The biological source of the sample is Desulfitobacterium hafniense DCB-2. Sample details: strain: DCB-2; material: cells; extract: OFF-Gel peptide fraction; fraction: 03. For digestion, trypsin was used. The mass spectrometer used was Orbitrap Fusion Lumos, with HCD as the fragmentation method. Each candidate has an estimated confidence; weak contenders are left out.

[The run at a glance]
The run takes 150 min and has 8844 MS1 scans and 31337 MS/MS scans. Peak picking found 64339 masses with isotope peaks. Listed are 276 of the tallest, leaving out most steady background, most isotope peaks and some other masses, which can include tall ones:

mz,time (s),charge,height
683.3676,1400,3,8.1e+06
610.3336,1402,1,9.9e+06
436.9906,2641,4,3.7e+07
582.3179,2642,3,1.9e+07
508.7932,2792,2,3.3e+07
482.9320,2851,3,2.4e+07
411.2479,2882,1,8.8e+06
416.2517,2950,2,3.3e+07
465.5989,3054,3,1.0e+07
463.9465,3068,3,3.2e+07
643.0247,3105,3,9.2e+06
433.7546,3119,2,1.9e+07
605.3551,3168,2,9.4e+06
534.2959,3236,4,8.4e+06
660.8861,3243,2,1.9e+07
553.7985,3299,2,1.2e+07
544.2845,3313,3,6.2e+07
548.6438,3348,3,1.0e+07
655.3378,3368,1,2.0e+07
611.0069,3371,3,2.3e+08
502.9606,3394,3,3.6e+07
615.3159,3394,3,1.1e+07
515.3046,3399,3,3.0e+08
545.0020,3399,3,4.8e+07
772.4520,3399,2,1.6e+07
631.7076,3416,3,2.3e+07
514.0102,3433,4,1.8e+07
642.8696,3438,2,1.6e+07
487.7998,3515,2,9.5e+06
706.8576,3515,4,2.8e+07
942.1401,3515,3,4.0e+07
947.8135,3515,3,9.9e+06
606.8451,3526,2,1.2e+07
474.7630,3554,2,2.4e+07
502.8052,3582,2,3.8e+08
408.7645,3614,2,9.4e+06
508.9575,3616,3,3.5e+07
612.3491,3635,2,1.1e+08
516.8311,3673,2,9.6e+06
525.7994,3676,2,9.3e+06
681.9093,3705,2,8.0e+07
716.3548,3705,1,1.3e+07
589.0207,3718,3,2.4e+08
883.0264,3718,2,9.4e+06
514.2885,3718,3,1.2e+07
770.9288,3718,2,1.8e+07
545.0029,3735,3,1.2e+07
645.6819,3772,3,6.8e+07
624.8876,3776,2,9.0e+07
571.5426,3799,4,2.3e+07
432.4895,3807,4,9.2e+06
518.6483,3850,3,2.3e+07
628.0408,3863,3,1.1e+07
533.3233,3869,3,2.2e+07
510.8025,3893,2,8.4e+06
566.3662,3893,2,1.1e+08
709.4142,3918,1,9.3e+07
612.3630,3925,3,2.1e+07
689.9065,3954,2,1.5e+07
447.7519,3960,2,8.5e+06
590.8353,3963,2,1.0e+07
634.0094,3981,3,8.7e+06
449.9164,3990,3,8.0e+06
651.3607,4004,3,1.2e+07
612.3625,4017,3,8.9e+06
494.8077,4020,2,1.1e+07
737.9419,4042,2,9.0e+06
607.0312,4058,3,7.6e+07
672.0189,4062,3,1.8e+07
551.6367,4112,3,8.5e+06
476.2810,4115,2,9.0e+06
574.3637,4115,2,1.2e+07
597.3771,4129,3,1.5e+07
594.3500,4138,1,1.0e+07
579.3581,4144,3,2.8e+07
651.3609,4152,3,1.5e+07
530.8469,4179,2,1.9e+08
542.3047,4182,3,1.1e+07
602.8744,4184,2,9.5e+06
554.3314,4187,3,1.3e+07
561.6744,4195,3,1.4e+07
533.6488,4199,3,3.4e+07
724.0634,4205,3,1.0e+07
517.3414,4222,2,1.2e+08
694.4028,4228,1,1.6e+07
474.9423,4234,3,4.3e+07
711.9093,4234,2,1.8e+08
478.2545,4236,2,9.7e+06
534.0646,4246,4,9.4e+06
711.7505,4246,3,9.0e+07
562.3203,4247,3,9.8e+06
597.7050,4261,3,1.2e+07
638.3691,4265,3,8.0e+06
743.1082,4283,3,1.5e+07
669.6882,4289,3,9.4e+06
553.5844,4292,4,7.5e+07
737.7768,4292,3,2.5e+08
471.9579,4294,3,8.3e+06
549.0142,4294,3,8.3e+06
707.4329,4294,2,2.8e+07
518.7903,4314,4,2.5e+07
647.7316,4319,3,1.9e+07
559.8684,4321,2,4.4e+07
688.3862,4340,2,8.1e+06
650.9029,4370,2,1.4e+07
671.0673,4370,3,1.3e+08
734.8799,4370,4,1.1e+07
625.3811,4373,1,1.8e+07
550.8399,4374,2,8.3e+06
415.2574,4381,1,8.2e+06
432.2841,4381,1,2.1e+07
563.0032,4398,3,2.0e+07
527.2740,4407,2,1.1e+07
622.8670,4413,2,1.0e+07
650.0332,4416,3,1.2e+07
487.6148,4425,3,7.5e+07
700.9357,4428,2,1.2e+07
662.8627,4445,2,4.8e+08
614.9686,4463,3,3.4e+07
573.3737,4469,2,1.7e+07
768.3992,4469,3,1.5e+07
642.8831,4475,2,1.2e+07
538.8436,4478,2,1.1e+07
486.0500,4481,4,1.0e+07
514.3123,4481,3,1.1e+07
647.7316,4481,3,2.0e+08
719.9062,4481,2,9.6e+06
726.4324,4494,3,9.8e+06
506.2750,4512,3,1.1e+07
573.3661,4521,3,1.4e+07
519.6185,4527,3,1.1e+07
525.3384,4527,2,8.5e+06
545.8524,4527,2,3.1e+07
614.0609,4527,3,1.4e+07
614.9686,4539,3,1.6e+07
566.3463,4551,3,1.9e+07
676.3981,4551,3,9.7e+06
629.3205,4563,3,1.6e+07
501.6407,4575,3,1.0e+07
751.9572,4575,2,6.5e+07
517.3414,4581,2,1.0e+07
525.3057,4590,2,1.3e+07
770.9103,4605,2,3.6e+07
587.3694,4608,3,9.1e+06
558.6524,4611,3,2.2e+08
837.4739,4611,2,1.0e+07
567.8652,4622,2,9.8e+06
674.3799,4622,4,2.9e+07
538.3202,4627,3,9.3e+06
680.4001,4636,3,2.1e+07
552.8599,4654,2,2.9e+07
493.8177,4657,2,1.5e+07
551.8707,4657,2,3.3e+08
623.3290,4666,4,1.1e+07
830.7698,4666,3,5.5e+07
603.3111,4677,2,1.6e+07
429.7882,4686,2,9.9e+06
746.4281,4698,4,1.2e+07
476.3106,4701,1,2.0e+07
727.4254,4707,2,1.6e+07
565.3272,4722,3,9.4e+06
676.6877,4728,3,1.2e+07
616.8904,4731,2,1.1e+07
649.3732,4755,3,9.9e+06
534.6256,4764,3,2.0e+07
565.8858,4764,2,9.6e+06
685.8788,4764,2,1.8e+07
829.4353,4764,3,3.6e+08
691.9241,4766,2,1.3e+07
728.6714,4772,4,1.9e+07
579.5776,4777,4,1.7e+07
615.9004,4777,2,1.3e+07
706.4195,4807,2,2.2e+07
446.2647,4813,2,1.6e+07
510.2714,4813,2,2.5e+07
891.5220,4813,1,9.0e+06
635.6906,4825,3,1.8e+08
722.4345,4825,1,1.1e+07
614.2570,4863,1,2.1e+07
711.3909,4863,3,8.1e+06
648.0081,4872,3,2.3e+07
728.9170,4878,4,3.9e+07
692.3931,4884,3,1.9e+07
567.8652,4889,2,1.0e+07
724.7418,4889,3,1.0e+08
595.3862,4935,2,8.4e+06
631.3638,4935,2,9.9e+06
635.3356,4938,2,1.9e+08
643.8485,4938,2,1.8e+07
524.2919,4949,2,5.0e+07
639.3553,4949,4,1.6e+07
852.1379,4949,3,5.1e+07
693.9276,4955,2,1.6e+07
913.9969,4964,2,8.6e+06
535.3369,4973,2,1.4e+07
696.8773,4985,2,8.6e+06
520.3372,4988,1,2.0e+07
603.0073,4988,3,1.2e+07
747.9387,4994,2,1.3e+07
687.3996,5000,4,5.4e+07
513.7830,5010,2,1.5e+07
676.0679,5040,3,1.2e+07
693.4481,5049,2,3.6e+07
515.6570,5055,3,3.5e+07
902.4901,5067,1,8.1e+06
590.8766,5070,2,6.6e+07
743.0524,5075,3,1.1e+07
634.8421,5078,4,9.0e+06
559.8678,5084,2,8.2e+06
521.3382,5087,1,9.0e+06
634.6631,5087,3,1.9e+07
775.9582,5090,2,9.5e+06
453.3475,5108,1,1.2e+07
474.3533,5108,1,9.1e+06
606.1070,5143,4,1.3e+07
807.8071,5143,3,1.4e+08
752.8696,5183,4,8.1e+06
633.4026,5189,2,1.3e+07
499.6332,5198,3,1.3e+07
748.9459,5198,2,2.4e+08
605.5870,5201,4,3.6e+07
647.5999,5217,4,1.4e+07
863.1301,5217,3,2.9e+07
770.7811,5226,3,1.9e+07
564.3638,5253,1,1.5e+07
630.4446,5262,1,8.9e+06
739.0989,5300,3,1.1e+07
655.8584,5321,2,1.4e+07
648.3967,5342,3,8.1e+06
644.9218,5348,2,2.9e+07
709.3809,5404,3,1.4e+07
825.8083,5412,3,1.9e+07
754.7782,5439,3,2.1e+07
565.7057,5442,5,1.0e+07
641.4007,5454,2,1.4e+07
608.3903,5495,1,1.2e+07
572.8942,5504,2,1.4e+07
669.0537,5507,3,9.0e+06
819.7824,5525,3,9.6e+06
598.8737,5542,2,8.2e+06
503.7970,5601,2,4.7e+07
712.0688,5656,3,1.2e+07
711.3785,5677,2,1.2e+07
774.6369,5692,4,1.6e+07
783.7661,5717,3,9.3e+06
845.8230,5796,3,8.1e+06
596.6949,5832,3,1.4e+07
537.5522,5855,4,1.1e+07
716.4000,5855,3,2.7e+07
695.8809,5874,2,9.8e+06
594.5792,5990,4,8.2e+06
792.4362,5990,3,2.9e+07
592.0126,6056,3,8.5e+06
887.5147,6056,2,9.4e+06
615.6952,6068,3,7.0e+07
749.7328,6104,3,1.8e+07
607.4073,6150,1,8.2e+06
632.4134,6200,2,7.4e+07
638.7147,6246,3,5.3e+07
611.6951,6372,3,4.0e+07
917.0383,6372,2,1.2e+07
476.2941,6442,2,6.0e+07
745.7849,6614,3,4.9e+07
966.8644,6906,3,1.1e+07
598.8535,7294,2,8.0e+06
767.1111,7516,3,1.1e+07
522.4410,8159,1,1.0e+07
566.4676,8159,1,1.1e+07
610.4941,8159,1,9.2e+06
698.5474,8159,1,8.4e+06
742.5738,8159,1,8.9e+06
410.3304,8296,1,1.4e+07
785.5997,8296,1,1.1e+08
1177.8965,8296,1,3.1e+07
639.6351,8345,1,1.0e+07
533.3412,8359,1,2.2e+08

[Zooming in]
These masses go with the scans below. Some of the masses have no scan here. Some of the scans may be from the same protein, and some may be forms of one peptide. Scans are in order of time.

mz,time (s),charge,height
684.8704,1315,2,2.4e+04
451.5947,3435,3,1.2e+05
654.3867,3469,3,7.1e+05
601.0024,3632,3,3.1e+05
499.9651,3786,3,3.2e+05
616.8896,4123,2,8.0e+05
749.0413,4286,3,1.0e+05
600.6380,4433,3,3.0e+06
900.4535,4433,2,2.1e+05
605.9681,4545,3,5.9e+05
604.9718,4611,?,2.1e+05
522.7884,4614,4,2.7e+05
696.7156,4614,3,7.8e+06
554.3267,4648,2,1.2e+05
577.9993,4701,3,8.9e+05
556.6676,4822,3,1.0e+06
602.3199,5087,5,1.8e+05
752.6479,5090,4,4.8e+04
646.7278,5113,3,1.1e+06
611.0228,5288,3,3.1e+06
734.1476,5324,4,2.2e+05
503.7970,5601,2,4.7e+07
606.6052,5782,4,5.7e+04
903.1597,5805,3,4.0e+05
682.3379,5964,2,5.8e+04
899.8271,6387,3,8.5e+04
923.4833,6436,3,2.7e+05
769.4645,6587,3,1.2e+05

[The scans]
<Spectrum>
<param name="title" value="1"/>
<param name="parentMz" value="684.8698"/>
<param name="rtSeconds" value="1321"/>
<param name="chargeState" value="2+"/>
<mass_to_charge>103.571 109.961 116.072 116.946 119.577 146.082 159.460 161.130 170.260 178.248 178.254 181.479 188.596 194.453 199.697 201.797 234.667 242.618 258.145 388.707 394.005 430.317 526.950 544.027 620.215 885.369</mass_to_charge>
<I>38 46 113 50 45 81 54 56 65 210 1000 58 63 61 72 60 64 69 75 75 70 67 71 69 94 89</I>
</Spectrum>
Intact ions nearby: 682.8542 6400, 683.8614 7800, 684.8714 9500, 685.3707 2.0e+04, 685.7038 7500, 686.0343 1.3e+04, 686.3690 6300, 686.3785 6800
Peak labels: none
Candidate: none found

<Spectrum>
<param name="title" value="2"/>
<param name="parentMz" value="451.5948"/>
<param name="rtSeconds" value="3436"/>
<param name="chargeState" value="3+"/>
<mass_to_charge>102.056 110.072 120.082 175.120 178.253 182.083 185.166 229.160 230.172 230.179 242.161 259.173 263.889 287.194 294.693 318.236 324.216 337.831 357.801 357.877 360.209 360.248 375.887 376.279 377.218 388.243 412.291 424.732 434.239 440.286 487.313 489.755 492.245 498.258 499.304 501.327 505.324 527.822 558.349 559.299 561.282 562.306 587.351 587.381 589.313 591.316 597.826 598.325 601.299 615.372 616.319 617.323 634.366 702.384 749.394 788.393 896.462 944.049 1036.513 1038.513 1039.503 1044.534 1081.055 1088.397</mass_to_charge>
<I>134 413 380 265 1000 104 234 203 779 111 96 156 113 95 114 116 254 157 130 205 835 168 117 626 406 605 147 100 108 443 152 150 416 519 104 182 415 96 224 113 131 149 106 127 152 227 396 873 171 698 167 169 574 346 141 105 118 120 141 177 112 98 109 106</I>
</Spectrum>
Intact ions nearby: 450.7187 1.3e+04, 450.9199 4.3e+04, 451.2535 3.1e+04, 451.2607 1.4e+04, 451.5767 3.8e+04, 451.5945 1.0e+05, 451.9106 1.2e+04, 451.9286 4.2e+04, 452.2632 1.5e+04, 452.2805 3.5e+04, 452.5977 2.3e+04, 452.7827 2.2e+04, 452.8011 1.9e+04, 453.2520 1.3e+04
Peak labels:
376.279 → y1
505.324 → y2
634.366 → y3
749.394 → y4
896.462 → y5
229.160 → b2(2+)
360.209 → b4(2+)
424.732 → b5(2+)
487.313 → y2-H2O
440.286 → b2-NH3
587.351 → b3-NH3
702.384 → b4-NH3
102.056 → imm(E)
120.082 → imm(F)
230.172 → cleaved tag
Candidate: (tmt)-ARFDEEK(tmt)
Confidence in the match: very likely

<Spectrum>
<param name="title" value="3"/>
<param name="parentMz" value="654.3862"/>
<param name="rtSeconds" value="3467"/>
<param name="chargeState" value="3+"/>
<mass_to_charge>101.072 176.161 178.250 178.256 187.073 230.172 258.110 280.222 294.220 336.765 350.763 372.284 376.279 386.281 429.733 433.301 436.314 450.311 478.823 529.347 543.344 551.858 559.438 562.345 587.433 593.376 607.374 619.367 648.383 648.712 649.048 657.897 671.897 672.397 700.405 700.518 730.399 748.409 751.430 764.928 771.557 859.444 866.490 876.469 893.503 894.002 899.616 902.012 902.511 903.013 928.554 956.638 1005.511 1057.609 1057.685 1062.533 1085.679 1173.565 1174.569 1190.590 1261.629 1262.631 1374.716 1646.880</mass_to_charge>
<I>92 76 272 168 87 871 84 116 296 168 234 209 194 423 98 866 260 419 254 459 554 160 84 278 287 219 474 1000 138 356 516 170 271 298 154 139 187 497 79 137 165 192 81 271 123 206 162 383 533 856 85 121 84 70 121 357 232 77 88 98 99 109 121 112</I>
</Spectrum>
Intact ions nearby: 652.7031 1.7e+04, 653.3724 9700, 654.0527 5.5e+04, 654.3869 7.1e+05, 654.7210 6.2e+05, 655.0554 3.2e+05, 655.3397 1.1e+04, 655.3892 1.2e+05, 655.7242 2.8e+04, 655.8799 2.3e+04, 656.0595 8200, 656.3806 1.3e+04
Peak labels:
376.279 → y1
433.301 → y2
562.345 → y3
619.367 → y4
748.409 → y5
876.469 → y6
1005.511 → y7
1062.533 → y8
1190.590 → y9
1261.629 → y10
1374.716 → y11
587.433 → b1
294.220 → b1(2+)
700.518 → b2
350.763 → b2(2+)
771.557 → b3
386.281 → b3(2+)
899.616 → b4
450.311 → b4(2+)
956.638 → b5
478.823 → b5(2+)
1085.679 → b6
543.344 → b6(2+)
607.374 → b7(2+)
671.897 → b8(2+)
700.405 → b9(2+)
764.928 → b10(2+)
730.399 → y5-H2O
859.444 → y6-NH3
429.733 → y6-H2O(2+)
1173.565 → y9-NH3
559.438 → a1
1057.685 → a6
648.383 → parent-H2O(3+)
648.712 → parent-NH3(3+)
187.073 → int GE
258.110 → int EQ
101.072 → imm(Q)
230.172 → cleaved tag
649.048 → parent-NH3(3+) 13C
672.397 → b8(2+) 13C
1174.569 → y9-NH3 13C
1262.631 → y10 13C
Candidate: (tmt)-K(tmt)LAQGEQEGEGK(tmt)
Confidence in the match: near certain

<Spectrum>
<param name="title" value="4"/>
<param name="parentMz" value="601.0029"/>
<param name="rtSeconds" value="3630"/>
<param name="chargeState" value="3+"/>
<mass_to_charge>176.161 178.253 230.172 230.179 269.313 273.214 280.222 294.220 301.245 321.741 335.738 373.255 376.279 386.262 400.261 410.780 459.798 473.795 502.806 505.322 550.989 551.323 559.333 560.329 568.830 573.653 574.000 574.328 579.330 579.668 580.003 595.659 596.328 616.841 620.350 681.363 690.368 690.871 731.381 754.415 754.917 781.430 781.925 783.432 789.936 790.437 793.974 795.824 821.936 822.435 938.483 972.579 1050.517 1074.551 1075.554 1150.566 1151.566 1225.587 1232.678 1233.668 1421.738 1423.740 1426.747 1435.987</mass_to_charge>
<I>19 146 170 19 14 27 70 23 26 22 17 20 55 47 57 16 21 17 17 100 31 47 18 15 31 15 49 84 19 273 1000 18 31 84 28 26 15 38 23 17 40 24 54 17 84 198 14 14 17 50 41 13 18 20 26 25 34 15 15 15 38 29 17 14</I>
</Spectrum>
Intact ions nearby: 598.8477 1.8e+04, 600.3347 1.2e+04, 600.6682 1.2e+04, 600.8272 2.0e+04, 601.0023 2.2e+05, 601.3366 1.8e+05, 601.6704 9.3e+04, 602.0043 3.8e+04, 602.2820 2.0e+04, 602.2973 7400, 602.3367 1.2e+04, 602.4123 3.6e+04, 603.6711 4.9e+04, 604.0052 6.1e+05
Peak labels:
376.279 → y1
505.322 → y2
620.350 → y3
938.483 → y6
294.220 → b1(2+)
1150.566 → y8-CH4SO
1232.678 → b7-CH4SO
579.668 → parent-CH4SO(3+)
230.172 → cleaved tag
1151.566 → y8-CH4SO 13C
Candidate: (tmt)-K(tmt)M(ox)EFGNDEK(tmt)
Confidence in the match: very likely

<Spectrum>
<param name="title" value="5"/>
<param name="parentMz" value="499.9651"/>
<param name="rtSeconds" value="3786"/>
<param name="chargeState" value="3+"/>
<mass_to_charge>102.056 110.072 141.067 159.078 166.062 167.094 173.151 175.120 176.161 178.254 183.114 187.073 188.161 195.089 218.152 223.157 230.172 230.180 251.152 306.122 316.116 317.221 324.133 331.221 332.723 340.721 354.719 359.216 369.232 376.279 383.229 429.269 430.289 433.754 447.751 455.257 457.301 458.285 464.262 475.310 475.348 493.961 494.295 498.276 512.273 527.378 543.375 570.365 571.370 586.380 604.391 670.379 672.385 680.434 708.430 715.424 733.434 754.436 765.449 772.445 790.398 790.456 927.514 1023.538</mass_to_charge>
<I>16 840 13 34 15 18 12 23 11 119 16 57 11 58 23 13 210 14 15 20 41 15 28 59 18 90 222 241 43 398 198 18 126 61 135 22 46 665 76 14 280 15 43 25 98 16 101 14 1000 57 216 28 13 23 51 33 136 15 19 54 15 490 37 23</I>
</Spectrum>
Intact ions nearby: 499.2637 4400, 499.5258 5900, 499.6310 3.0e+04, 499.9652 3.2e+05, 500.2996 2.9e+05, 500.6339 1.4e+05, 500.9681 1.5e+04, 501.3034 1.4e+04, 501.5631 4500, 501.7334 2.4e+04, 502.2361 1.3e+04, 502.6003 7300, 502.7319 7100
Peak labels:
376.279 → y1
475.348 → y2
604.391 → y3
733.434 → y4
790.456 → y5
927.514 → y6
464.262 → y6(2+)
359.216 → b1
458.285 → b2
571.370 → b3
708.430 → b4
354.719 → b4(2+)
765.449 → b5
383.229 → b5(2+)
447.751 → b6(2+)
1023.538 → b7
512.273 → b7(2+)
586.380 → y3-H2O
715.424 → y4-H2O
772.445 → y5-H2O
455.257 → y6-H2O(2+)
331.221 → a1
430.289 → a2
543.375 → a3
680.434 → a4
493.961 → parent-H2O(3+)
159.078 → int GE-CO
167.094 → int HG-CO
187.073 → int GE
195.089 → int HG
223.157 → int LH-CO
251.152 → int LH
306.122 → int HGE-H2O
316.116 → int GEE
324.133 → int HGE
102.056 → imm(E)
110.072 → imm(H)
230.172 → cleaved tag
Candidate: (tmt)-EVLHGEEVK(tmt)
Confidence in the match: near certain

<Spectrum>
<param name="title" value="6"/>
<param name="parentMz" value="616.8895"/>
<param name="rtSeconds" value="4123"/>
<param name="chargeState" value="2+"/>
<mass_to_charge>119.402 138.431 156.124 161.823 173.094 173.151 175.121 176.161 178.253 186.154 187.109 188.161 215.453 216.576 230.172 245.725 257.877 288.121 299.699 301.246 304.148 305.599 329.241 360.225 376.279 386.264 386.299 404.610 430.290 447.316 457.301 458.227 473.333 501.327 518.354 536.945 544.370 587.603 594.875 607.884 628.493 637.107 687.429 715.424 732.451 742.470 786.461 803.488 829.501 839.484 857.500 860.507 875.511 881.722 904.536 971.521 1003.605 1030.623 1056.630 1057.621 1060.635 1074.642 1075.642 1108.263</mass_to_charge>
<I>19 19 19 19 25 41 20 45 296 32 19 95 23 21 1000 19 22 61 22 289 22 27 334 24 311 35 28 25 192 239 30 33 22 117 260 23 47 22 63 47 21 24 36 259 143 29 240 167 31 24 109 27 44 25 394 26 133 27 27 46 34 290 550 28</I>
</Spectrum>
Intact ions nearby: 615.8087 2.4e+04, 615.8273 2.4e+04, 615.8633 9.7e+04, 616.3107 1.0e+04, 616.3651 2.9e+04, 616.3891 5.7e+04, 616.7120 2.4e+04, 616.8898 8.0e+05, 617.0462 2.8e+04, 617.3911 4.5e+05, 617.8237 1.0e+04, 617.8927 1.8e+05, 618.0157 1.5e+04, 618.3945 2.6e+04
Peak labels:
376.279 → y1
447.316 → y2
518.354 → y3
732.451 → y5
803.488 → y6
904.536 → y7
329.241 → b1
430.290 → b2
501.327 → b3
715.424 → b5
786.461 → b6
857.500 → b7
839.484 → b7-H2O
301.246 → a1
473.333 → a3
687.429 → a5
829.501 → a7
607.884 → parent-H2O(2+)
173.094 → int TA
288.121 → int TAD
230.172 → cleaved tag
Candidate: (tmt)-VTADVAAK(tmt)
Confidence in the match: near certain

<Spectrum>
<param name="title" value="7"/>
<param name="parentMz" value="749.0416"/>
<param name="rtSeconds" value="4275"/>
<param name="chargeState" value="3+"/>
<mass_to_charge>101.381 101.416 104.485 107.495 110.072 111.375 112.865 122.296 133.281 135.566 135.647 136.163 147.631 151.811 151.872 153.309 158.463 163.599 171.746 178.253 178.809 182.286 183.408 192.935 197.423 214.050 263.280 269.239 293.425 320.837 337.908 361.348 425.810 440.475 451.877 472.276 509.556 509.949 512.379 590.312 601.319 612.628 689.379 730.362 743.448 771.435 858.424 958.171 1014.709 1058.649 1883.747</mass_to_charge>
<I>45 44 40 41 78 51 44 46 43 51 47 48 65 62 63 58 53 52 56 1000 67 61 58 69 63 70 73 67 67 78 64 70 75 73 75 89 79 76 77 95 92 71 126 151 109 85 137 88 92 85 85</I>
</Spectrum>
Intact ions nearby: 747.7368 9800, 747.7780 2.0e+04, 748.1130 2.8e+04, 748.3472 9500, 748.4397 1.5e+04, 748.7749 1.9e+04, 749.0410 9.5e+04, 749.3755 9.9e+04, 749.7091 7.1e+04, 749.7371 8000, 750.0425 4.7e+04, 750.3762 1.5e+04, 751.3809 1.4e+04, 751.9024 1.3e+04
Peak labels:
590.312 → y5
689.379 → y6
472.276 → b3
601.319 → b4
730.362 → b5
858.424 → b6
110.072 → imm(H)
Candidate: (tmt)-GANEEQM(ox)TEAIHVAC(cam)AIR
Confidence in the match: very likely

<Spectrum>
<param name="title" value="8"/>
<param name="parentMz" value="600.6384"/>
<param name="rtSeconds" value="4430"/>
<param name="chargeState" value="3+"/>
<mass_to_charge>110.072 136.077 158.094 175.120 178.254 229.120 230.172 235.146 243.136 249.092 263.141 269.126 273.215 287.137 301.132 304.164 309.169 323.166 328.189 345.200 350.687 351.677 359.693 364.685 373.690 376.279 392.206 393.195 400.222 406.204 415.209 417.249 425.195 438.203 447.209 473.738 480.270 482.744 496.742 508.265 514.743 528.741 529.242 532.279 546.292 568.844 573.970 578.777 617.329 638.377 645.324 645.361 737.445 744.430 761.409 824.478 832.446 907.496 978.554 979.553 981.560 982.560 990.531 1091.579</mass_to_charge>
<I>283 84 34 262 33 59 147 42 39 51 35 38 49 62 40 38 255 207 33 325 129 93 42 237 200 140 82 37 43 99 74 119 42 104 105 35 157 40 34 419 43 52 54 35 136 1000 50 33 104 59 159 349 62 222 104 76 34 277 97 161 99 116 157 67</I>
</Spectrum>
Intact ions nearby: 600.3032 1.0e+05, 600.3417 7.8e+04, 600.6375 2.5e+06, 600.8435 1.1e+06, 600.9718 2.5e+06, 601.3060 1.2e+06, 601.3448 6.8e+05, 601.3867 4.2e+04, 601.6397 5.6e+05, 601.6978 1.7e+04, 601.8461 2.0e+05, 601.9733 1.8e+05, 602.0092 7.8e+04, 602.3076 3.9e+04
Peak labels:
175.120 → y1
304.164 → y2
417.249 → y3
546.292 → y4
645.361 → y5
744.430 → y6
907.496 → y7
345.200 → b1
508.265 → b2
645.324 → b3
323.166 → b3(2+)
373.690 → b4(2+)
447.209 → b5(2+)
528.741 → b6(2+)
158.094 → y1-NH3
287.137 → y2-NH3
400.222 → y3-NH3
990.531 → y8-CH4SO
1091.579 → y9-CH4SO
364.685 → b4-H2O(2+)
438.203 → b5-H2O(2+)
480.270 → a2
617.329 → a3
229.120 → int VE
235.146 → int YV-CO
243.136 → int EI
249.092 → int TM(ox)
263.141 → int YV
301.132 → int YH
328.189 → int VVE
110.072 → imm(H)
136.077 → imm(Y)
230.172 → cleaved tag
529.242 → b6(2+) 13C
Candidate: (tmt)-DYHTM(ox)YVVEIER
Confidence in the match: near certain

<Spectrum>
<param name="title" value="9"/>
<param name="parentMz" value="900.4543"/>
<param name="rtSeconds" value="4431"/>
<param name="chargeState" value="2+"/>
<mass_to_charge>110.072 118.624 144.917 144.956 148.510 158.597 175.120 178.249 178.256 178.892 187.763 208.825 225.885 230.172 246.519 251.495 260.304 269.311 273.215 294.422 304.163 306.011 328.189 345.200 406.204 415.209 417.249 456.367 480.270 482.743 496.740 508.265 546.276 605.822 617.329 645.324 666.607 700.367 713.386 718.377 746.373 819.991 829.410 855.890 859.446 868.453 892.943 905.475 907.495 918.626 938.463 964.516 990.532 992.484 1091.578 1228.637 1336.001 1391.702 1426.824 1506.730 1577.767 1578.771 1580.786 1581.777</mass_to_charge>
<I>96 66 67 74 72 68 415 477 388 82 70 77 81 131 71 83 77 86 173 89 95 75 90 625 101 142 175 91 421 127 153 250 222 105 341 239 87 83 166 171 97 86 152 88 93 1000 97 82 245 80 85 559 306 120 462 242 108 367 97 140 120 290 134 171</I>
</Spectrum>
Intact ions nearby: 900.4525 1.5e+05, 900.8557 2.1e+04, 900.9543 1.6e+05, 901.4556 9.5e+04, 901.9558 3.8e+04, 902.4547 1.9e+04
Same neutral mass as scan 8, in a different charge state and at about the same time. Recurring here: that scan's b1, b2, b3, y1, y2, y3 and y7.
Peak labels:
175.120 → y1
304.163 → y2
417.249 → y3
907.495 → y7
345.200 → b1
508.265 → b2
645.324 → b3
746.373 → b4
990.532 → y8-CH4SO
1091.578 → y9-CH4SO
1228.637 → y10-CH4SO
1391.702 → y11-CH4SO
829.410 → b5-CH4SO
480.270 → a2
617.329 → a3
718.377 → a4
868.453 → parent-CH4SO(2+)
328.189 → int VVE
110.072 → imm(H)
230.172 → cleaved tag
Candidate: (tmt)-DYHTM(ox)YVVEIER
Confidence in the match: near certain

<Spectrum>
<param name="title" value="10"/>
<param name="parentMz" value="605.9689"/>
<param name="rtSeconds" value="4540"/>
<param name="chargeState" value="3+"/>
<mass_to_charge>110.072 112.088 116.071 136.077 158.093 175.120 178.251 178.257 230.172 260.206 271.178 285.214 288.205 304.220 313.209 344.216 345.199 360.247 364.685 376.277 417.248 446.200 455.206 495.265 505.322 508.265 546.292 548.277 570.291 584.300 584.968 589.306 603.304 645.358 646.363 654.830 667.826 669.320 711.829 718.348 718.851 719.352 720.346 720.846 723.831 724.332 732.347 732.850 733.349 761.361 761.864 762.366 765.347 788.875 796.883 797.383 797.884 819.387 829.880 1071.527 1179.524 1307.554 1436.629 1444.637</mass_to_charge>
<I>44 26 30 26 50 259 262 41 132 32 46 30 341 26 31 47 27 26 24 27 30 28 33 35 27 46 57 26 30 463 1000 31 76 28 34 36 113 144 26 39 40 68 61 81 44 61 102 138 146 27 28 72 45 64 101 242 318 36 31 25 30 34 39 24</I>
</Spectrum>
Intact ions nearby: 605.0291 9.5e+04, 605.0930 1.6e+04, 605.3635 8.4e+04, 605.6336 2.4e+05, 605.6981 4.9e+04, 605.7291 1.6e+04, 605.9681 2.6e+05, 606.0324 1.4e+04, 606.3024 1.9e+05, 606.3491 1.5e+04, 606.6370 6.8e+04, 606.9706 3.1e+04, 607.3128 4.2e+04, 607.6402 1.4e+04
Peak labels:
175.120 → y1
417.248 → y3
546.292 → y4
645.358 → y5
345.199 → b1
508.265 → b2
455.206 → b5(2+)
158.093 → y1-NH3
364.685 → b4-H2O(2+)
446.200 → b5-H2O(2+)
110.072 → imm(H)
112.088 → imm(R-NH3)
136.077 → imm(Y)
230.172 → cleaved tag
Candidate: (tmt)-DYHTM(diox)YVVEIER
Confidence in the match: long shot

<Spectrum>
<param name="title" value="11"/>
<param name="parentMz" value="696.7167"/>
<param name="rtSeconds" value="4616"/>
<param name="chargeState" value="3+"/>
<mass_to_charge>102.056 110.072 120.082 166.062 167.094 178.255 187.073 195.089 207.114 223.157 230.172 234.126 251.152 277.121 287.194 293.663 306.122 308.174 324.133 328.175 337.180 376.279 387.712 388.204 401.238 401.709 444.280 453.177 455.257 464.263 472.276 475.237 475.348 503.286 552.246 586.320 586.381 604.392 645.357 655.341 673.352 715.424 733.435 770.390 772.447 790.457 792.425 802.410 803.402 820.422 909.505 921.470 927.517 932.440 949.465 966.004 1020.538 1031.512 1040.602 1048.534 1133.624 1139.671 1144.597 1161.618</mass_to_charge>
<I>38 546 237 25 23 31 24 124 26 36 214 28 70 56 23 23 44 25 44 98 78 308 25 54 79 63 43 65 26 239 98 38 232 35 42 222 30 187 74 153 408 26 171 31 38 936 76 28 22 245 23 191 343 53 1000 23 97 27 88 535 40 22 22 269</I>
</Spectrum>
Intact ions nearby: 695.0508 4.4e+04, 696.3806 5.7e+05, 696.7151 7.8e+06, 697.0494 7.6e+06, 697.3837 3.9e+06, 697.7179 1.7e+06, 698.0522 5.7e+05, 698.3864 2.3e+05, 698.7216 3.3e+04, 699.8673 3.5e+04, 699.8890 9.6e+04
Relative to scan 5, this peptide measures about 590.25 Da heavier. Recurring here: scan 5's y1, y2, y3, y4, y5, y6 and y6(2+). Moved by the same mass: scan 5's b1 to 949.465 (b7 here), b2 to 1048.534 (b8 here), b3 to 1161.618 (b9 here).
Peak labels:
376.279 → y1
475.348 → y2
604.392 → y3
733.435 → y4
790.457 → y5
927.517 → y6
464.263 → y6(2+)
1040.602 → y7
1139.671 → y8
287.194 → b1
401.238 → b2
472.276 → b3
586.320 → b4
673.352 → b5
820.422 → b6
949.465 → b7
1048.534 → b8
1161.618 → b9
586.381 → y3-H2O
715.424 → y4-H2O
772.447 → y5-H2O
909.505 → y6-H2O
455.257 → y6-H2O(2+)
655.341 → b5-H2O
802.410 → b6-H2O
803.402 → b6-NH3
932.440 → b7-NH3
1031.512 → b8-NH3
1144.597 → b9-NH3
444.280 → a3
645.357 → a5
792.425 → a6
921.470 → a7
1020.538 → a8
1133.624 → a9
167.094 → int HG-CO
187.073 → int GE
195.089 → int HG
223.157 → int LH-CO
251.152 → int LH
277.121 → int FE
306.122 → int HGE-H2O
308.174 → int LHG
324.133 → int HGE
453.177 → int HGEE
102.056 → imm(E)
110.072 → imm(H)
120.082 → imm(F)
230.172 → cleaved tag
Candidate: (tmt)-GNANSFEVLHGEEVK(tmt)
Confidence in the match: near certain

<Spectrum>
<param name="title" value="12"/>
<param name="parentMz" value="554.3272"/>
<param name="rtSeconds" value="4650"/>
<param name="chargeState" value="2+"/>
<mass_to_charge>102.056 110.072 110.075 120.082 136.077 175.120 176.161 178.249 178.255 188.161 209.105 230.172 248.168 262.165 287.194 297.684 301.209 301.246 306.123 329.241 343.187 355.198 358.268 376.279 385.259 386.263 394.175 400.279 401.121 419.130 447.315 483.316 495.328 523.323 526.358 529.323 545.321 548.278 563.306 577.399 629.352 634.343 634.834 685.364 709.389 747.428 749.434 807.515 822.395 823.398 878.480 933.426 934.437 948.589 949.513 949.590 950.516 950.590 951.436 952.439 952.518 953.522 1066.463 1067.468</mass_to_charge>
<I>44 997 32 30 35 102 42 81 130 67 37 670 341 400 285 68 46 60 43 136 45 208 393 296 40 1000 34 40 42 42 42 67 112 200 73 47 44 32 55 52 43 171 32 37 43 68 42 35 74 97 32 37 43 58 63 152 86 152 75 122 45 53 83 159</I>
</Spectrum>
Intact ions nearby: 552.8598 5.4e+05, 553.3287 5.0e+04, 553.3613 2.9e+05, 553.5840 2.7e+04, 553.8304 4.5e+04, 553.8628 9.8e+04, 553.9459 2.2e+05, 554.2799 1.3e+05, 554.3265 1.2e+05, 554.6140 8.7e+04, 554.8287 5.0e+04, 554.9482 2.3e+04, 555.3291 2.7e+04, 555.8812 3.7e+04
Peak labels:
175.120 → y1
749.434 → y7
563.306 → b3
634.343 → b4
747.428 → b5
545.321 → parent-H2O(2+)
102.056 → imm(E)
120.082 → imm(F)
230.172 → cleaved tag
Candidate: (tmt)-EGFAIVSR
Confidence in the match: likely

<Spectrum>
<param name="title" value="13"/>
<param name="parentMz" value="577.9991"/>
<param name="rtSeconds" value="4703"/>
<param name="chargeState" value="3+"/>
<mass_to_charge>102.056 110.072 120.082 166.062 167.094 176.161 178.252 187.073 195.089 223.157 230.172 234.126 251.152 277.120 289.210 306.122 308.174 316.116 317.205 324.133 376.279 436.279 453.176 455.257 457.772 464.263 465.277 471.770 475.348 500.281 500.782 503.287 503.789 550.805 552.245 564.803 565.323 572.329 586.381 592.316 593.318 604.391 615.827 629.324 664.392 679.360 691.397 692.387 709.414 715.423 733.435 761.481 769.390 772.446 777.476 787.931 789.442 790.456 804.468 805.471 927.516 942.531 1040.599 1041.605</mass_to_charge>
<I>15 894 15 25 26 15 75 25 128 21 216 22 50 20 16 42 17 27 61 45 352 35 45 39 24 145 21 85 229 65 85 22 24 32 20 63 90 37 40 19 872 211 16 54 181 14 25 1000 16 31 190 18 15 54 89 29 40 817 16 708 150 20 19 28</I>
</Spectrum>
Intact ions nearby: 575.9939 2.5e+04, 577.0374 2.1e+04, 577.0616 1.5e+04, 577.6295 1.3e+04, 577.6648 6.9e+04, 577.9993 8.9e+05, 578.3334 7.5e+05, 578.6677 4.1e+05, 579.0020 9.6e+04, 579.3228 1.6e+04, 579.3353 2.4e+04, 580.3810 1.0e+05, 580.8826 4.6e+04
Against scan 5, the neutral mass is about 234.10 Da heavier. Recurring here: scan 5's y1, y2, y3, y4, y5, y6 and y6(2+). Moved by the same mass, divided by the ion's charge: scan 5's b1 to 593.318 (b3 here), b2 to 692.387 (b4 here), b3 to 805.471 (b5 here), b4 to 942.531 (b6 here), b4(2+) to 471.770 (b6(2+) here).
Peak labels:
376.279 → y1
475.348 → y2
604.391 → y3
733.435 → y4
790.456 → y5
927.516 → y6
464.263 → y6(2+)
1040.599 → y7
317.205 → b1
593.318 → b3
692.387 → b4
805.471 → b5
942.531 → b6
471.770 → b6(2+)
500.281 → b7(2+)
564.803 → b8(2+)
629.324 → b9(2+)
586.381 → y3-H2O
715.423 → y4-H2O
772.446 → y5-H2O
455.257 → y6-H2O(2+)
289.210 → a1
436.279 → a2
565.323 → a3
664.392 → a4
777.476 → a5
572.329 → parent-NH3(3+)
167.094 → int HG-CO
187.073 → int GE
195.089 → int HG
223.157 → int LH-CO
251.152 → int LH
277.120 → int FE
306.122 → int HGE-H2O
308.174 → int LHG
316.116 → int GEE
324.133 → int HGE
453.176 → int HGEE
102.056 → imm(E)
110.072 → imm(H)
120.082 → imm(F)
230.172 → cleaved tag
Candidate: (tmt)-SFEVLHGEEVK(tmt)
Confidence in the match: near certain

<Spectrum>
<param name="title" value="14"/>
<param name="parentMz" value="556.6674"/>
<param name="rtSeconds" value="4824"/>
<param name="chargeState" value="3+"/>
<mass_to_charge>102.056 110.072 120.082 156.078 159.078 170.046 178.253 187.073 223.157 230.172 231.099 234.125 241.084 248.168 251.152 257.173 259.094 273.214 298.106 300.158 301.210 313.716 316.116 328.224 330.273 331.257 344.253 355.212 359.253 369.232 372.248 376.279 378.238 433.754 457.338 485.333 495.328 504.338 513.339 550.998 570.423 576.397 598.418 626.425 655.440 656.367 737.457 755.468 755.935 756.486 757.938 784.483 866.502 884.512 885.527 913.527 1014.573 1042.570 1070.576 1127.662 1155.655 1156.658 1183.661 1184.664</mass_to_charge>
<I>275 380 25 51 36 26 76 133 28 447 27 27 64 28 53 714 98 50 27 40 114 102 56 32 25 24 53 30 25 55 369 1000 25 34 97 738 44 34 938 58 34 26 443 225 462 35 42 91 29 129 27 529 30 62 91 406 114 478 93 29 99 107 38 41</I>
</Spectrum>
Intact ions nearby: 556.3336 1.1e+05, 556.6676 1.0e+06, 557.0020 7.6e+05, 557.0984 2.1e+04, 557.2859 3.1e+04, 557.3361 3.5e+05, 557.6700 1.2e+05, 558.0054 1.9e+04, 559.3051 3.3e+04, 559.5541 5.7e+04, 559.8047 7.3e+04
Peak labels:
376.279 → y1
513.339 → y2
257.173 → y2(2+)
626.425 → y3
313.716 → y3(2+)
755.468 → y4
378.238 → y4(2+)
884.512 → y5
1070.576 → y7
1183.661 → y8
301.210 → b1
372.248 → b2
485.333 → b3
598.418 → b4
655.440 → b5
784.483 → b6
913.527 → b7
1042.570 → b8
1155.655 → b9
359.253 → y1-NH3
495.328 → y2-H2O
737.457 → y4-H2O
369.232 → y4-H2O(2+)
866.502 → y5-H2O
433.754 → y5-H2O(2+)
273.214 → a1
344.253 → a2
457.338 → a3
570.423 → a4
756.486 → a6
885.527 → a7
1014.573 → a8
1127.662 → a9
550.998 → parent-NH3(3+)
159.078 → int GE-CO
187.073 → int GE
223.157 → int LH-CO
231.099 → int EE-CO
241.084 → int EE-H2O
251.152 → int LH
259.094 → int EE
298.106 → int GEE-H2O
300.158 → int LGE
316.116 → int GEE
102.056 → imm(E)
110.072 → imm(H)
230.172 → cleaved tag
1156.658 → b9 13C
1184.664 → y8 13C
Candidate: (tmt)-AAILGEEELHK(tmt)
Confidence in the match: near certain

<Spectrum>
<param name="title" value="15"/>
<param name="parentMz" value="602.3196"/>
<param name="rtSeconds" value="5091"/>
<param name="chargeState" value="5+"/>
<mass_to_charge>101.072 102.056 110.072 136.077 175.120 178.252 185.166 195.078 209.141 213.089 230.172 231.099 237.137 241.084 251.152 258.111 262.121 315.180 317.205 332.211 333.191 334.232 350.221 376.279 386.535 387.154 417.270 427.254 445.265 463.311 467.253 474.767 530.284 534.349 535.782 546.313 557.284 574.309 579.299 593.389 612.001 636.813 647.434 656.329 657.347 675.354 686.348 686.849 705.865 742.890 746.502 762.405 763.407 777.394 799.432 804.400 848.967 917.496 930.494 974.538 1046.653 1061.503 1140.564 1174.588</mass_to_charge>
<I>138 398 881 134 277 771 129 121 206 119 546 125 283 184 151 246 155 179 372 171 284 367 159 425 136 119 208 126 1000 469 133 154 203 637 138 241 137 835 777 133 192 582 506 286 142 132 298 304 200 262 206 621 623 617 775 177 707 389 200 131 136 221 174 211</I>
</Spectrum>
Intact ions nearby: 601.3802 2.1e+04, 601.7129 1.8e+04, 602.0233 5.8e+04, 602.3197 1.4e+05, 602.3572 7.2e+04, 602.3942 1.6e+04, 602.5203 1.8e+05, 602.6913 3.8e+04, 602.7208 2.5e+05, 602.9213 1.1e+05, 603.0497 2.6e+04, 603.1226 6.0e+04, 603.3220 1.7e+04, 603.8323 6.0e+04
Peak labels:
175.120 → y1
333.191 → y3
777.394 → y7
467.253 → y8(2+)
535.782 → y9(2+)
579.299 → y10(2+)
386.535 → y10(3+)
636.813 → y11(2+)
686.348 → y12(2+)
742.890 → y13(2+)
799.432 → y14(2+)
848.967 → y15(2+)
917.496 → y16(2+)
612.001 → y16(3+)
317.205 → b1
445.265 → b2
574.309 → b3
675.354 → b4
804.400 → b5
1061.503 → b7
1174.588 → b8
656.329 → b9(2+)
705.865 → b10(2+)
762.405 → b11(2+)
315.180 → y3-H2O
1140.564 → y10-NH3
427.254 → b2-H2O
557.284 → b3-NH3
657.347 → b4-H2O
417.270 → a2
546.313 → a3
209.141 → int HV-CO
213.089 → int ET-H2O
231.099 → int ET
237.137 → int HV
251.152 → int IH
258.111 → int QE
350.221 → int IHV
387.154 → int EEQ
101.072 → imm(Q)
102.056 → imm(E)
110.072 → imm(H)
230.172 → cleaved tag
686.849 → y12(2+) 13C
Candidate: (tmt)-SQETEEQIHVLIVDSHRPFAEGTR
Confidence in the match: near certain

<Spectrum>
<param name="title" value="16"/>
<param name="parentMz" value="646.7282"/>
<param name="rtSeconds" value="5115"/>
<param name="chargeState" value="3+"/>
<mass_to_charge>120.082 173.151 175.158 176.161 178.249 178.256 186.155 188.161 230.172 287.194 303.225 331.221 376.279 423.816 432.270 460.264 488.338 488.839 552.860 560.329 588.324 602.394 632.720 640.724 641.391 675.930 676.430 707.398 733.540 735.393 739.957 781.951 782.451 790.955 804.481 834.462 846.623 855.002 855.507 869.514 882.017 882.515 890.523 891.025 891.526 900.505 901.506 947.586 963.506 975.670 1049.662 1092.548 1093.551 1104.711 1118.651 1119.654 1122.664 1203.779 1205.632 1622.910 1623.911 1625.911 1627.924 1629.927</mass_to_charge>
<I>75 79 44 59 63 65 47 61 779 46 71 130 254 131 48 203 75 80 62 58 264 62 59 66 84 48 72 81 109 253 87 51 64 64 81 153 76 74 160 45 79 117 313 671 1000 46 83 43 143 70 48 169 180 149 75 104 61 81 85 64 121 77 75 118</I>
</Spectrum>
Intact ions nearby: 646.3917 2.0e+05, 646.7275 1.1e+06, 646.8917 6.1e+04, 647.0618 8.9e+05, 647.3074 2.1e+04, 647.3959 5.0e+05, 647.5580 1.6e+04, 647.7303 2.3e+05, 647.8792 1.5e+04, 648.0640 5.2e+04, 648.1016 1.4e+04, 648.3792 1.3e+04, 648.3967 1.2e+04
Peak labels:
376.279 → y1
733.540 → y2
846.623 → y3
423.816 → y3(2+)
975.670 → y4
488.338 → y4(2+)
1104.711 → y5
552.860 → y5(2+)
1203.779 → y6
602.394 → y6(2+)
675.930 → y7(2+)
739.957 → y8(2+)
804.481 → y9(2+)
331.221 → b1
460.264 → b2
588.324 → b3
735.393 → b4
834.462 → b5
963.506 → b6
1092.548 → b7
1205.632 → b8
781.951 → b9(2+)
303.225 → a1
432.270 → a2
560.329 → a3
707.398 → a4
640.724 → parent-H2O(3+)
120.082 → imm(F)
230.172 → cleaved tag
488.839 → y4(2+) 13C
676.430 → y7(2+) 13C
782.451 → b9(2+) 13C
1093.551 → b7 13C
Candidate: (tmt)-TEQFVEEIK(tmt)K(tmt)
Confidence in the match: near certain

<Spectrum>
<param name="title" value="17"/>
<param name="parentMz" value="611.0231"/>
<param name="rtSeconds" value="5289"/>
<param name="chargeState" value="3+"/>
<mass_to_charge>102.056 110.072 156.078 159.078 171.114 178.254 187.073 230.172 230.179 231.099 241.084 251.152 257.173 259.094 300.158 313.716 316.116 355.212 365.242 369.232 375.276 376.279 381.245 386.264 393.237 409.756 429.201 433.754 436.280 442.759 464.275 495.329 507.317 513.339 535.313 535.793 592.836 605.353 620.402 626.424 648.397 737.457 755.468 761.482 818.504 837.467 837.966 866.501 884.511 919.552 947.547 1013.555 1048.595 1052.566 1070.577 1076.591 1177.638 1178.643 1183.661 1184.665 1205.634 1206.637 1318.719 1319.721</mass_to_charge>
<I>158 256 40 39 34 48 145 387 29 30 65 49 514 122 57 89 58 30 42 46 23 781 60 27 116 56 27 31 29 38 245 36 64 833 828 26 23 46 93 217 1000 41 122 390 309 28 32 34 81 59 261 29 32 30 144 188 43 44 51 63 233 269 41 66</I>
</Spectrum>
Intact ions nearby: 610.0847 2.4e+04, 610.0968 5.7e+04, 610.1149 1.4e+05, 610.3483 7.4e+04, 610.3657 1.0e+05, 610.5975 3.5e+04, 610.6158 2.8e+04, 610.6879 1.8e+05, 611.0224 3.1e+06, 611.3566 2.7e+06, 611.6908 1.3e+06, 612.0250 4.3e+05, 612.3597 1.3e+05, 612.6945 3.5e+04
Relative to scan 14, the neutral mass is about 163.07 Da heavier. The peaks in common include scan 14's y2, y2(2+), y3, y3(2+), y4, y5, y7 and y8. Shifted by that mass: scan 14's b1 to 464.275 (b2 here), b2 to 535.313 (b3 here), b3 to 648.397 (b4 here), b4 to 761.482 (b5 here), b5 to 818.504 (b6 here).
Peak labels:
376.279 → y1
513.339 → y2
257.173 → y2(2+)
626.424 → y3
313.716 → y3(2+)
755.468 → y4
884.511 → y5
442.759 → y5(2+)
1013.555 → y6
1070.577 → y7
535.793 → y7(2+)
1183.661 → y8
393.237 → b1
464.275 → b2
535.313 → b3
648.397 → b4
761.482 → b5
818.504 → b6
947.547 → b7
1076.591 → b8
1205.634 → b9
1318.719 → b10
495.329 → y2-H2O
737.457 → y4-H2O
369.232 → y4-H2O(2+)
866.501 → y5-H2O
433.754 → y5-H2O(2+)
1052.566 → y7-H2O
365.242 → a1
436.280 → a2
507.317 → a3
620.402 → a4
919.552 → a7
1048.595 → a8
1177.638 → a9
605.353 → parent-NH3(3+)
159.078 → int GE-CO
171.114 → int LG
187.073 → int GE
231.099 → int EE-CO
241.084 → int EE-H2O
251.152 → int LH
259.094 → int EE
300.158 → int LGE
316.116 → int GEE
429.201 → int LGEE
102.056 → imm(E)
110.072 → imm(H)
230.172 → cleaved tag
1178.643 → a9 13C
1184.665 → y8 13C
1206.637 → b9 13C
Candidate: (tmt)-YAAILGEEELHK(tmt)
Confidence in the match: near certain

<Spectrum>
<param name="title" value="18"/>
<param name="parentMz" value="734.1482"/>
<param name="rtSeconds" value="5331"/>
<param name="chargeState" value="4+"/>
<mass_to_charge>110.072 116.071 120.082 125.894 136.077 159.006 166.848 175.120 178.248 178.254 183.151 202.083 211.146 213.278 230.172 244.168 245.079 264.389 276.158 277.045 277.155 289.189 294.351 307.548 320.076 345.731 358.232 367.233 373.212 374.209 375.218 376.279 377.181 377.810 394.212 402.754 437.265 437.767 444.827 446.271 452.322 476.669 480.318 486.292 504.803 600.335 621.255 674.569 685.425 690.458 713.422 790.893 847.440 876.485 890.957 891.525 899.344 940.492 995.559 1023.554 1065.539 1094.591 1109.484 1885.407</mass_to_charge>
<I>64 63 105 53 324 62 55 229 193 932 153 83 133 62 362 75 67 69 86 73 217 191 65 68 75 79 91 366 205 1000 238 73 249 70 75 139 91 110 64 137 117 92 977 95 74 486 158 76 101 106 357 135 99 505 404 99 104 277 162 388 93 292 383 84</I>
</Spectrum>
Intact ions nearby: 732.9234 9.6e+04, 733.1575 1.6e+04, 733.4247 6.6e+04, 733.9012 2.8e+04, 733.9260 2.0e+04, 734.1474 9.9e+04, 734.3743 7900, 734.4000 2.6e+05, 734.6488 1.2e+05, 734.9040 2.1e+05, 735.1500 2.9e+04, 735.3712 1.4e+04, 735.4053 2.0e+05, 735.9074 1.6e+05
Peak labels:
175.120 → y1
377.181 → y3
621.255 → y5
899.344 → y7
1109.484 → y9
790.893 → y11(2+)
847.440 → y12(2+)
890.957 → y13(2+)
940.492 → y14(2+)
1065.539 → y16(2+)
367.233 → b1
480.318 → b2
289.189 → b3(2+)
690.458 → b4
345.731 → b4(2+)
402.754 → b5(2+)
891.525 → b6
446.271 → b6(2+)
437.265 → b6-H2O(2+)
452.322 → a2
374.209 → int PIY
110.072 → imm(H)
136.077 → imm(Y)
230.172 → cleaved tag
Candidate: (tmt)-HIPLNSYVSLNK(tmt)PIYDEDSDR
Confidence in the match: near certain

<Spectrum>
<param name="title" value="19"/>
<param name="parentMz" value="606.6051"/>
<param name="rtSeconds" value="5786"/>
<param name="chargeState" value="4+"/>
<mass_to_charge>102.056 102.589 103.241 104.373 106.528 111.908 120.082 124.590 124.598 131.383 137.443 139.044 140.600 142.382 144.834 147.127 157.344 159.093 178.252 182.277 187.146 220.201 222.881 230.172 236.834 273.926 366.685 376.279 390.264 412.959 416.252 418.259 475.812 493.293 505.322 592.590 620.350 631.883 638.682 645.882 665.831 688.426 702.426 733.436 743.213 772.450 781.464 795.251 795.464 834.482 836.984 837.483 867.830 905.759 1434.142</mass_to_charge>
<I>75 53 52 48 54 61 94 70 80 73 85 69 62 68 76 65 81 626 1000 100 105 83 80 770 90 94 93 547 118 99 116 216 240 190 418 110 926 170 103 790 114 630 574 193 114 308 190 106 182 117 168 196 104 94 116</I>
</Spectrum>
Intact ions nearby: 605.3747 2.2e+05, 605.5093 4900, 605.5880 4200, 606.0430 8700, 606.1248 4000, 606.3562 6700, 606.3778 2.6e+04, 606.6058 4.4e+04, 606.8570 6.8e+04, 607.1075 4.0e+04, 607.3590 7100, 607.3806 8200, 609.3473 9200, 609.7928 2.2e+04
Peak labels:
376.279 → y1
505.322 → y2
620.350 → y3
733.436 → y4
834.482 → y5
475.812 → b4(2+)
645.882 → b8(2+)
702.426 → b9(2+)
795.464 → b10(2+)
836.984 → b11-H2O(2+)
837.483 → b11-NH3(2+)
102.056 → imm(E)
159.093 → imm(W)
230.172 → cleaved tag
Candidate: (tmt)-ISYK(tmt)PEGGIWTIDEK(tmt)
Confidence in the match: near certain

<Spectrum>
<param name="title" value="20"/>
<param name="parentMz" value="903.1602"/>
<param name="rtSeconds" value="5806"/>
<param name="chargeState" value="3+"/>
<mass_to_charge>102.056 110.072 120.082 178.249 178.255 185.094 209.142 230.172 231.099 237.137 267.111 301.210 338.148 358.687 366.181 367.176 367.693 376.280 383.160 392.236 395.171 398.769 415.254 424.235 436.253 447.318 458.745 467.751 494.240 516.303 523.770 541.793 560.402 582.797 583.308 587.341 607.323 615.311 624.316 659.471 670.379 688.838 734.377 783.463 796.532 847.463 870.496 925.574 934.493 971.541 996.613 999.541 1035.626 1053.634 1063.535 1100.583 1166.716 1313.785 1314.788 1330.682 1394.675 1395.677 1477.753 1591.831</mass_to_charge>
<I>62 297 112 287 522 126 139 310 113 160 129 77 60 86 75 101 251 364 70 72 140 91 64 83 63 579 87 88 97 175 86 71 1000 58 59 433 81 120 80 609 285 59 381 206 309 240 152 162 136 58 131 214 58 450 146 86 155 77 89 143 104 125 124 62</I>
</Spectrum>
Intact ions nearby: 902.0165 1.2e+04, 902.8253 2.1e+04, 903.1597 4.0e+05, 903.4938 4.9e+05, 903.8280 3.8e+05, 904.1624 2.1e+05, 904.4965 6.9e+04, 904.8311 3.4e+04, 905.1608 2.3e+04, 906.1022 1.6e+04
Peak labels:
376.280 → y1
447.318 → y2
560.402 → y3
659.471 → y4
796.532 → y5
398.769 → y5(2+)
925.574 → y6
996.613 → y7
1053.634 → y8
1166.716 → y9
1313.785 → y10
301.210 → b1
415.254 → b3
516.303 → b4
587.341 → b5
734.377 → b6
847.463 → b7
934.493 → b8
1063.535 → b9
1394.675 → b12
1035.626 → y8-H2O
670.379 → b6-CH4SO
783.463 → b7-CH4SO
870.496 → b8-CH4SO
999.541 → b9-CH4SO
1100.583 → b10-CH4SO
1330.682 → b12-CH4SO
1477.753 → b13-CH4SO
209.142 → int HV-CO
231.099 → int ET
237.137 → int HV
267.111 → int EH
338.148 → int AEH
366.181 → int EHV
395.171 → int GAEH
102.056 → imm(E)
110.072 → imm(H)
120.082 → imm(F)
230.172 → cleaved tag
1314.788 → y10 13C
1395.677 → b12 13C
Candidate: (tmt)-AGGTAM(ox)LSETTEFIGAEHVLAK(tmt)
Confidence in the match: near certain

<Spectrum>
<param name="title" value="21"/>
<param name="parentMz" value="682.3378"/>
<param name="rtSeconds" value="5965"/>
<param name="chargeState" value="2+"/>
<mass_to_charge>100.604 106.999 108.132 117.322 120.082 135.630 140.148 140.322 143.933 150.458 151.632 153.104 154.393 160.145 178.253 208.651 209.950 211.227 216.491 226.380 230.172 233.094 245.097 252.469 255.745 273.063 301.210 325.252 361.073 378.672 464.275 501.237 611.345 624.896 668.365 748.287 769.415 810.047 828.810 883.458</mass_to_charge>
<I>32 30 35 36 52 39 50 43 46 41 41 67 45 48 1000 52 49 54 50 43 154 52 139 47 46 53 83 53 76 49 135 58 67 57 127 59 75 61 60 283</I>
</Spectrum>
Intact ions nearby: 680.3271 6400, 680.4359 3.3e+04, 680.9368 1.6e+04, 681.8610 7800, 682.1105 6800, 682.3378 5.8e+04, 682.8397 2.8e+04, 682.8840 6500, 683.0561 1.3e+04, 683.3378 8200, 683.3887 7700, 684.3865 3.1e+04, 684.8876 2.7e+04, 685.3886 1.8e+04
Peak labels:
301.210 → b1
464.275 → b2
611.345 → b3
668.365 → b4
769.415 → b5
883.458 → b6
120.082 → imm(F)
230.172 → cleaved tag
Candidate: (tmt)-AYFGTNPM(ox)AF
Confidence in the match: very likely
Alternative assignments: (tmt)-AYFGTNP(ox)MAF - long shot
The fragments leave the site open.

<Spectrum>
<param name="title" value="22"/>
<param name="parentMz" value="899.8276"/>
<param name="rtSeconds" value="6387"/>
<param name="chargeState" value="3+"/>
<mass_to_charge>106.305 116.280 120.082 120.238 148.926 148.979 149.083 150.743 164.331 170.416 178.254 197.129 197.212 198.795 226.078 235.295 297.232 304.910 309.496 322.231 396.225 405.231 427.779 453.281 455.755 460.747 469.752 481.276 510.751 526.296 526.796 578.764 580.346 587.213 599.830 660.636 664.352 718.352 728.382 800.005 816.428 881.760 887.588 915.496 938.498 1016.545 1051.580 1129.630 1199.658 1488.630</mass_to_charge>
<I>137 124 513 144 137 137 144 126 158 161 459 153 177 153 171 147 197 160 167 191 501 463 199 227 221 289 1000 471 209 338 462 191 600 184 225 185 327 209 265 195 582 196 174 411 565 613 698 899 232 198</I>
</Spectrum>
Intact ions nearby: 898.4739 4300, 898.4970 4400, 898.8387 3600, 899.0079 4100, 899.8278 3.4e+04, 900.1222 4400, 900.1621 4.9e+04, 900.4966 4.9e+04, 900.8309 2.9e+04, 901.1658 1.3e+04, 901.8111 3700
Peak labels:
816.428 → y7
915.496 → y8
1016.545 → y9
1129.630 → y10
481.276 → b2
580.346 → b3
405.231 → b6(2+)
938.498 → b7
469.752 → b7(2+)
1051.580 → b8
526.296 → b8(2+)
599.830 → b9(2+)
664.352 → b10(2+)
728.382 → b11(2+)
396.225 → b6-H2O(2+)
460.747 → b7-H2O(2+)
453.281 → a2
197.129 → int PV
120.082 → imm(F)
Candidate: (tmt)-NHVAGTELFEQIITVEQSPVTR
Confidence in the match: near certain

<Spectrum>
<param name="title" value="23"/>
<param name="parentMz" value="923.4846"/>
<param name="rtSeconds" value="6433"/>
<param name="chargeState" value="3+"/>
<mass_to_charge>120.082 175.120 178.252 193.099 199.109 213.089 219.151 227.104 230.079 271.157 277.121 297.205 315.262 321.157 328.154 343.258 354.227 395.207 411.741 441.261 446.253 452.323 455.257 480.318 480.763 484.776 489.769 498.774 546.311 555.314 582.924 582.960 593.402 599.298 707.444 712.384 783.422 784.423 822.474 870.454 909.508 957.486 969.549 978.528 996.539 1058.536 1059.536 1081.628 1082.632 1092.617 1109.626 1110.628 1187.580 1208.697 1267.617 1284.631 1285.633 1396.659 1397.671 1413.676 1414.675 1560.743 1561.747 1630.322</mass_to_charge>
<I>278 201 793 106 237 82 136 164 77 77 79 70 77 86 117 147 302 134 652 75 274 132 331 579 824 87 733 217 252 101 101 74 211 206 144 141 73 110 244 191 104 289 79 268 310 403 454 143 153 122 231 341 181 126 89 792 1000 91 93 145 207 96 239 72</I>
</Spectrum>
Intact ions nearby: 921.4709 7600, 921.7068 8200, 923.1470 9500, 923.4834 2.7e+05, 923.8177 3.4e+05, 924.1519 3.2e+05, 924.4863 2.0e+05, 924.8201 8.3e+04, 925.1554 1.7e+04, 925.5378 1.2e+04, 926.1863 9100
Peak labels:
175.120 → y1
395.207 → y3
599.298 → y5
712.384 → y6
783.422 → y7
870.454 → y8
957.486 → y9
1058.536 → y10
1187.580 → y11
1284.631 → y12
1413.676 → y13
1560.743 → y14
343.258 → b1
480.318 → b2
593.402 → b3
297.205 → b3(2+)
707.444 → b4
354.227 → b4(2+)
822.474 → b5
411.741 → b5(2+)
909.508 → b6
455.257 → b6(2+)
996.539 → b7
498.774 → b7(2+)
1109.626 → b8
555.314 → b8(2+)
1208.697 → b9
321.157 → y2-NH3
1267.617 → y12-NH3
1396.659 → y13-NH3
446.253 → b6-H2O(2+)
978.528 → b7-H2O
489.769 → b7-H2O(2+)
546.311 → b8-H2O(2+)
315.262 → a1
452.323 → a2
1081.628 → a8
199.109 → int EP-CO
227.104 → int EP
230.079 → int ND
277.121 → int FE
328.154 → int PET
120.082 → imm(F)
1059.536 → y10 13C
1082.632 → a8 13C
1285.633 → y12 13C
1397.671 → y13-NH3 13C
1414.675 → y13 13C
Candidate: (tmt)-LHLNDSSLVFEPETSSALGFGYR
Confidence in the match: near certain

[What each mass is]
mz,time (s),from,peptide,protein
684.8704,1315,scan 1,unknown,-
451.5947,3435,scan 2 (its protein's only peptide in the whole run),(tmt)-ARFDEEK(tmt),ppk (rests on one peptide)
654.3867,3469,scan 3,(tmt)-K(tmt)LAQGEQEGEGK(tmt),hisS
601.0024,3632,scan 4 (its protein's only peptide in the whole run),(tmt)-K(tmt)M(ox)EFGNDEK(tmt),Cobalamin synthesis protein P47K (B8FUJ7) (rests on one peptide)
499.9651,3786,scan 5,(tmt)-EVLHGEEVK(tmt),Ubiquitin-associated-domain-containing protein (B8FSQ4)
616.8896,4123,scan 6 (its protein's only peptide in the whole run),(tmt)-VTADVAAK(tmt),"Chain A, iron Centre cytochrome c protein (B8G2D7) (rests on one peptide)"
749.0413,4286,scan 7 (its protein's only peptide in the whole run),(tmt)-GANEEQM(ox)TEAIHVAC(cam)AIR,"Alkylhydroperoxidase like protein, AhpD family (B8FR49) (rests on one peptide)"
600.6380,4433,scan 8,(tmt)-DYHTM(ox)YVVEIER,Flavin reductase like domain-containing protein (B8FV63)
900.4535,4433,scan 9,(tmt)-DYHTM(ox)YVVEIER,Flavin reductase like domain-containing protein (B8FV63)
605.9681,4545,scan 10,(tmt)-DYHTM(diox)YVVEIER (only a guess),"Flavin reductase like domain-containing protein (B8FV63), if the peptide is right"
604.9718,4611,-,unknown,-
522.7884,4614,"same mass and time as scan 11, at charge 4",(tmt)-GNANSFEVLHGEEVK(tmt),Ubiquitin-associated-domain-containing protein (B8FSQ4)
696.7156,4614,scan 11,(tmt)-GNANSFEVLHGEEVK(tmt),Ubiquitin-associated-domain-containing protein (B8FSQ4)
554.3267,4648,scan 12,(tmt)-EGFAIVSR (uncertain),"hisS, if the peptide is right"
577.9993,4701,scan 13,(tmt)-SFEVLHGEEVK(tmt),Ubiquitin-associated-domain-containing protein (B8FSQ4)
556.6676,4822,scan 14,(tmt)-AAILGEEELHK(tmt),hisS
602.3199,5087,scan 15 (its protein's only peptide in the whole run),(tmt)-SQETEEQIHVLIVDSHRPFAEGTR,Stage 0 sporulation protein A homolog (B8FY64) (rests on one peptide)
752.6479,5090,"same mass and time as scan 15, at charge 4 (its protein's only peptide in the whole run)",(tmt)-SQETEEQIHVLIVDSHRPFAEGTR,Stage 0 sporulation protein A homolog (B8FY64) (rests on one peptide)
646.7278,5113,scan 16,(tmt)-TEQFVEEIK(tmt)K(tmt),Malate/L-lactate dehydrogenase (B8FR90)
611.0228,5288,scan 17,(tmt)-YAAILGEEELHK(tmt),hisS
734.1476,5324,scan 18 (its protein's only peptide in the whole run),(tmt)-HIPLNSYVSLNK(tmt)PIYDEDSDR,"RNA polymerase, sigma-24 subunit, ECF subfamily (B8G1U6) (rests on one peptide)"
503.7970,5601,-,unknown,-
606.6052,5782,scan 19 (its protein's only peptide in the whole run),(tmt)-ISYK(tmt)PEGGIWTIDEK(tmt),Thiamine-binding protein domain-containing protein (B8FX53) (rests on one peptide)
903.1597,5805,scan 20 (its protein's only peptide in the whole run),(tmt)-AGGTAM(ox)LSETTEFIGAEHVLAK(tmt),Altronate dehydratase (B8G2E3) (rests on one peptide)
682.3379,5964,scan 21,(tmt)-AYFGTNPM(ox)AF (site uncertain),Malate/L-lactate dehydrogenase (B8FR90)
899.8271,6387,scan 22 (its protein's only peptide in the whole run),(tmt)-NHVAGTELFEQIITVEQSPVTR,UvrABC system protein A (B8FST5) (rests on one peptide)
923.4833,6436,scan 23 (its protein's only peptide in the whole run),(tmt)-LHLNDSSLVFEPETSSALGFGYR,lepA (rests on one peptide)
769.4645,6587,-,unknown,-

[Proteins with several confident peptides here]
- Scans 3, 14 and 17: 3 peptides of Histidine--tRNA ligase (hisS, B8FQR7). These scans cover residues 315-326 and 379-390 of its 424 residues. Scan 12 may belong here too.
- Scans 5, 11 and 13: 3 peptides of Ubiquitin-associated-domain-containing protein (Dhaf_2232, B8FSQ4). These scans cover residues 104-118 of its 183 residues.
- Scans 16 and 21: 2 peptides of Malate/L-lactate dehydrogenase (Dhaf_1965, B8FR90). These scans cover residues 156-165 and 289-298 of its 349 residues.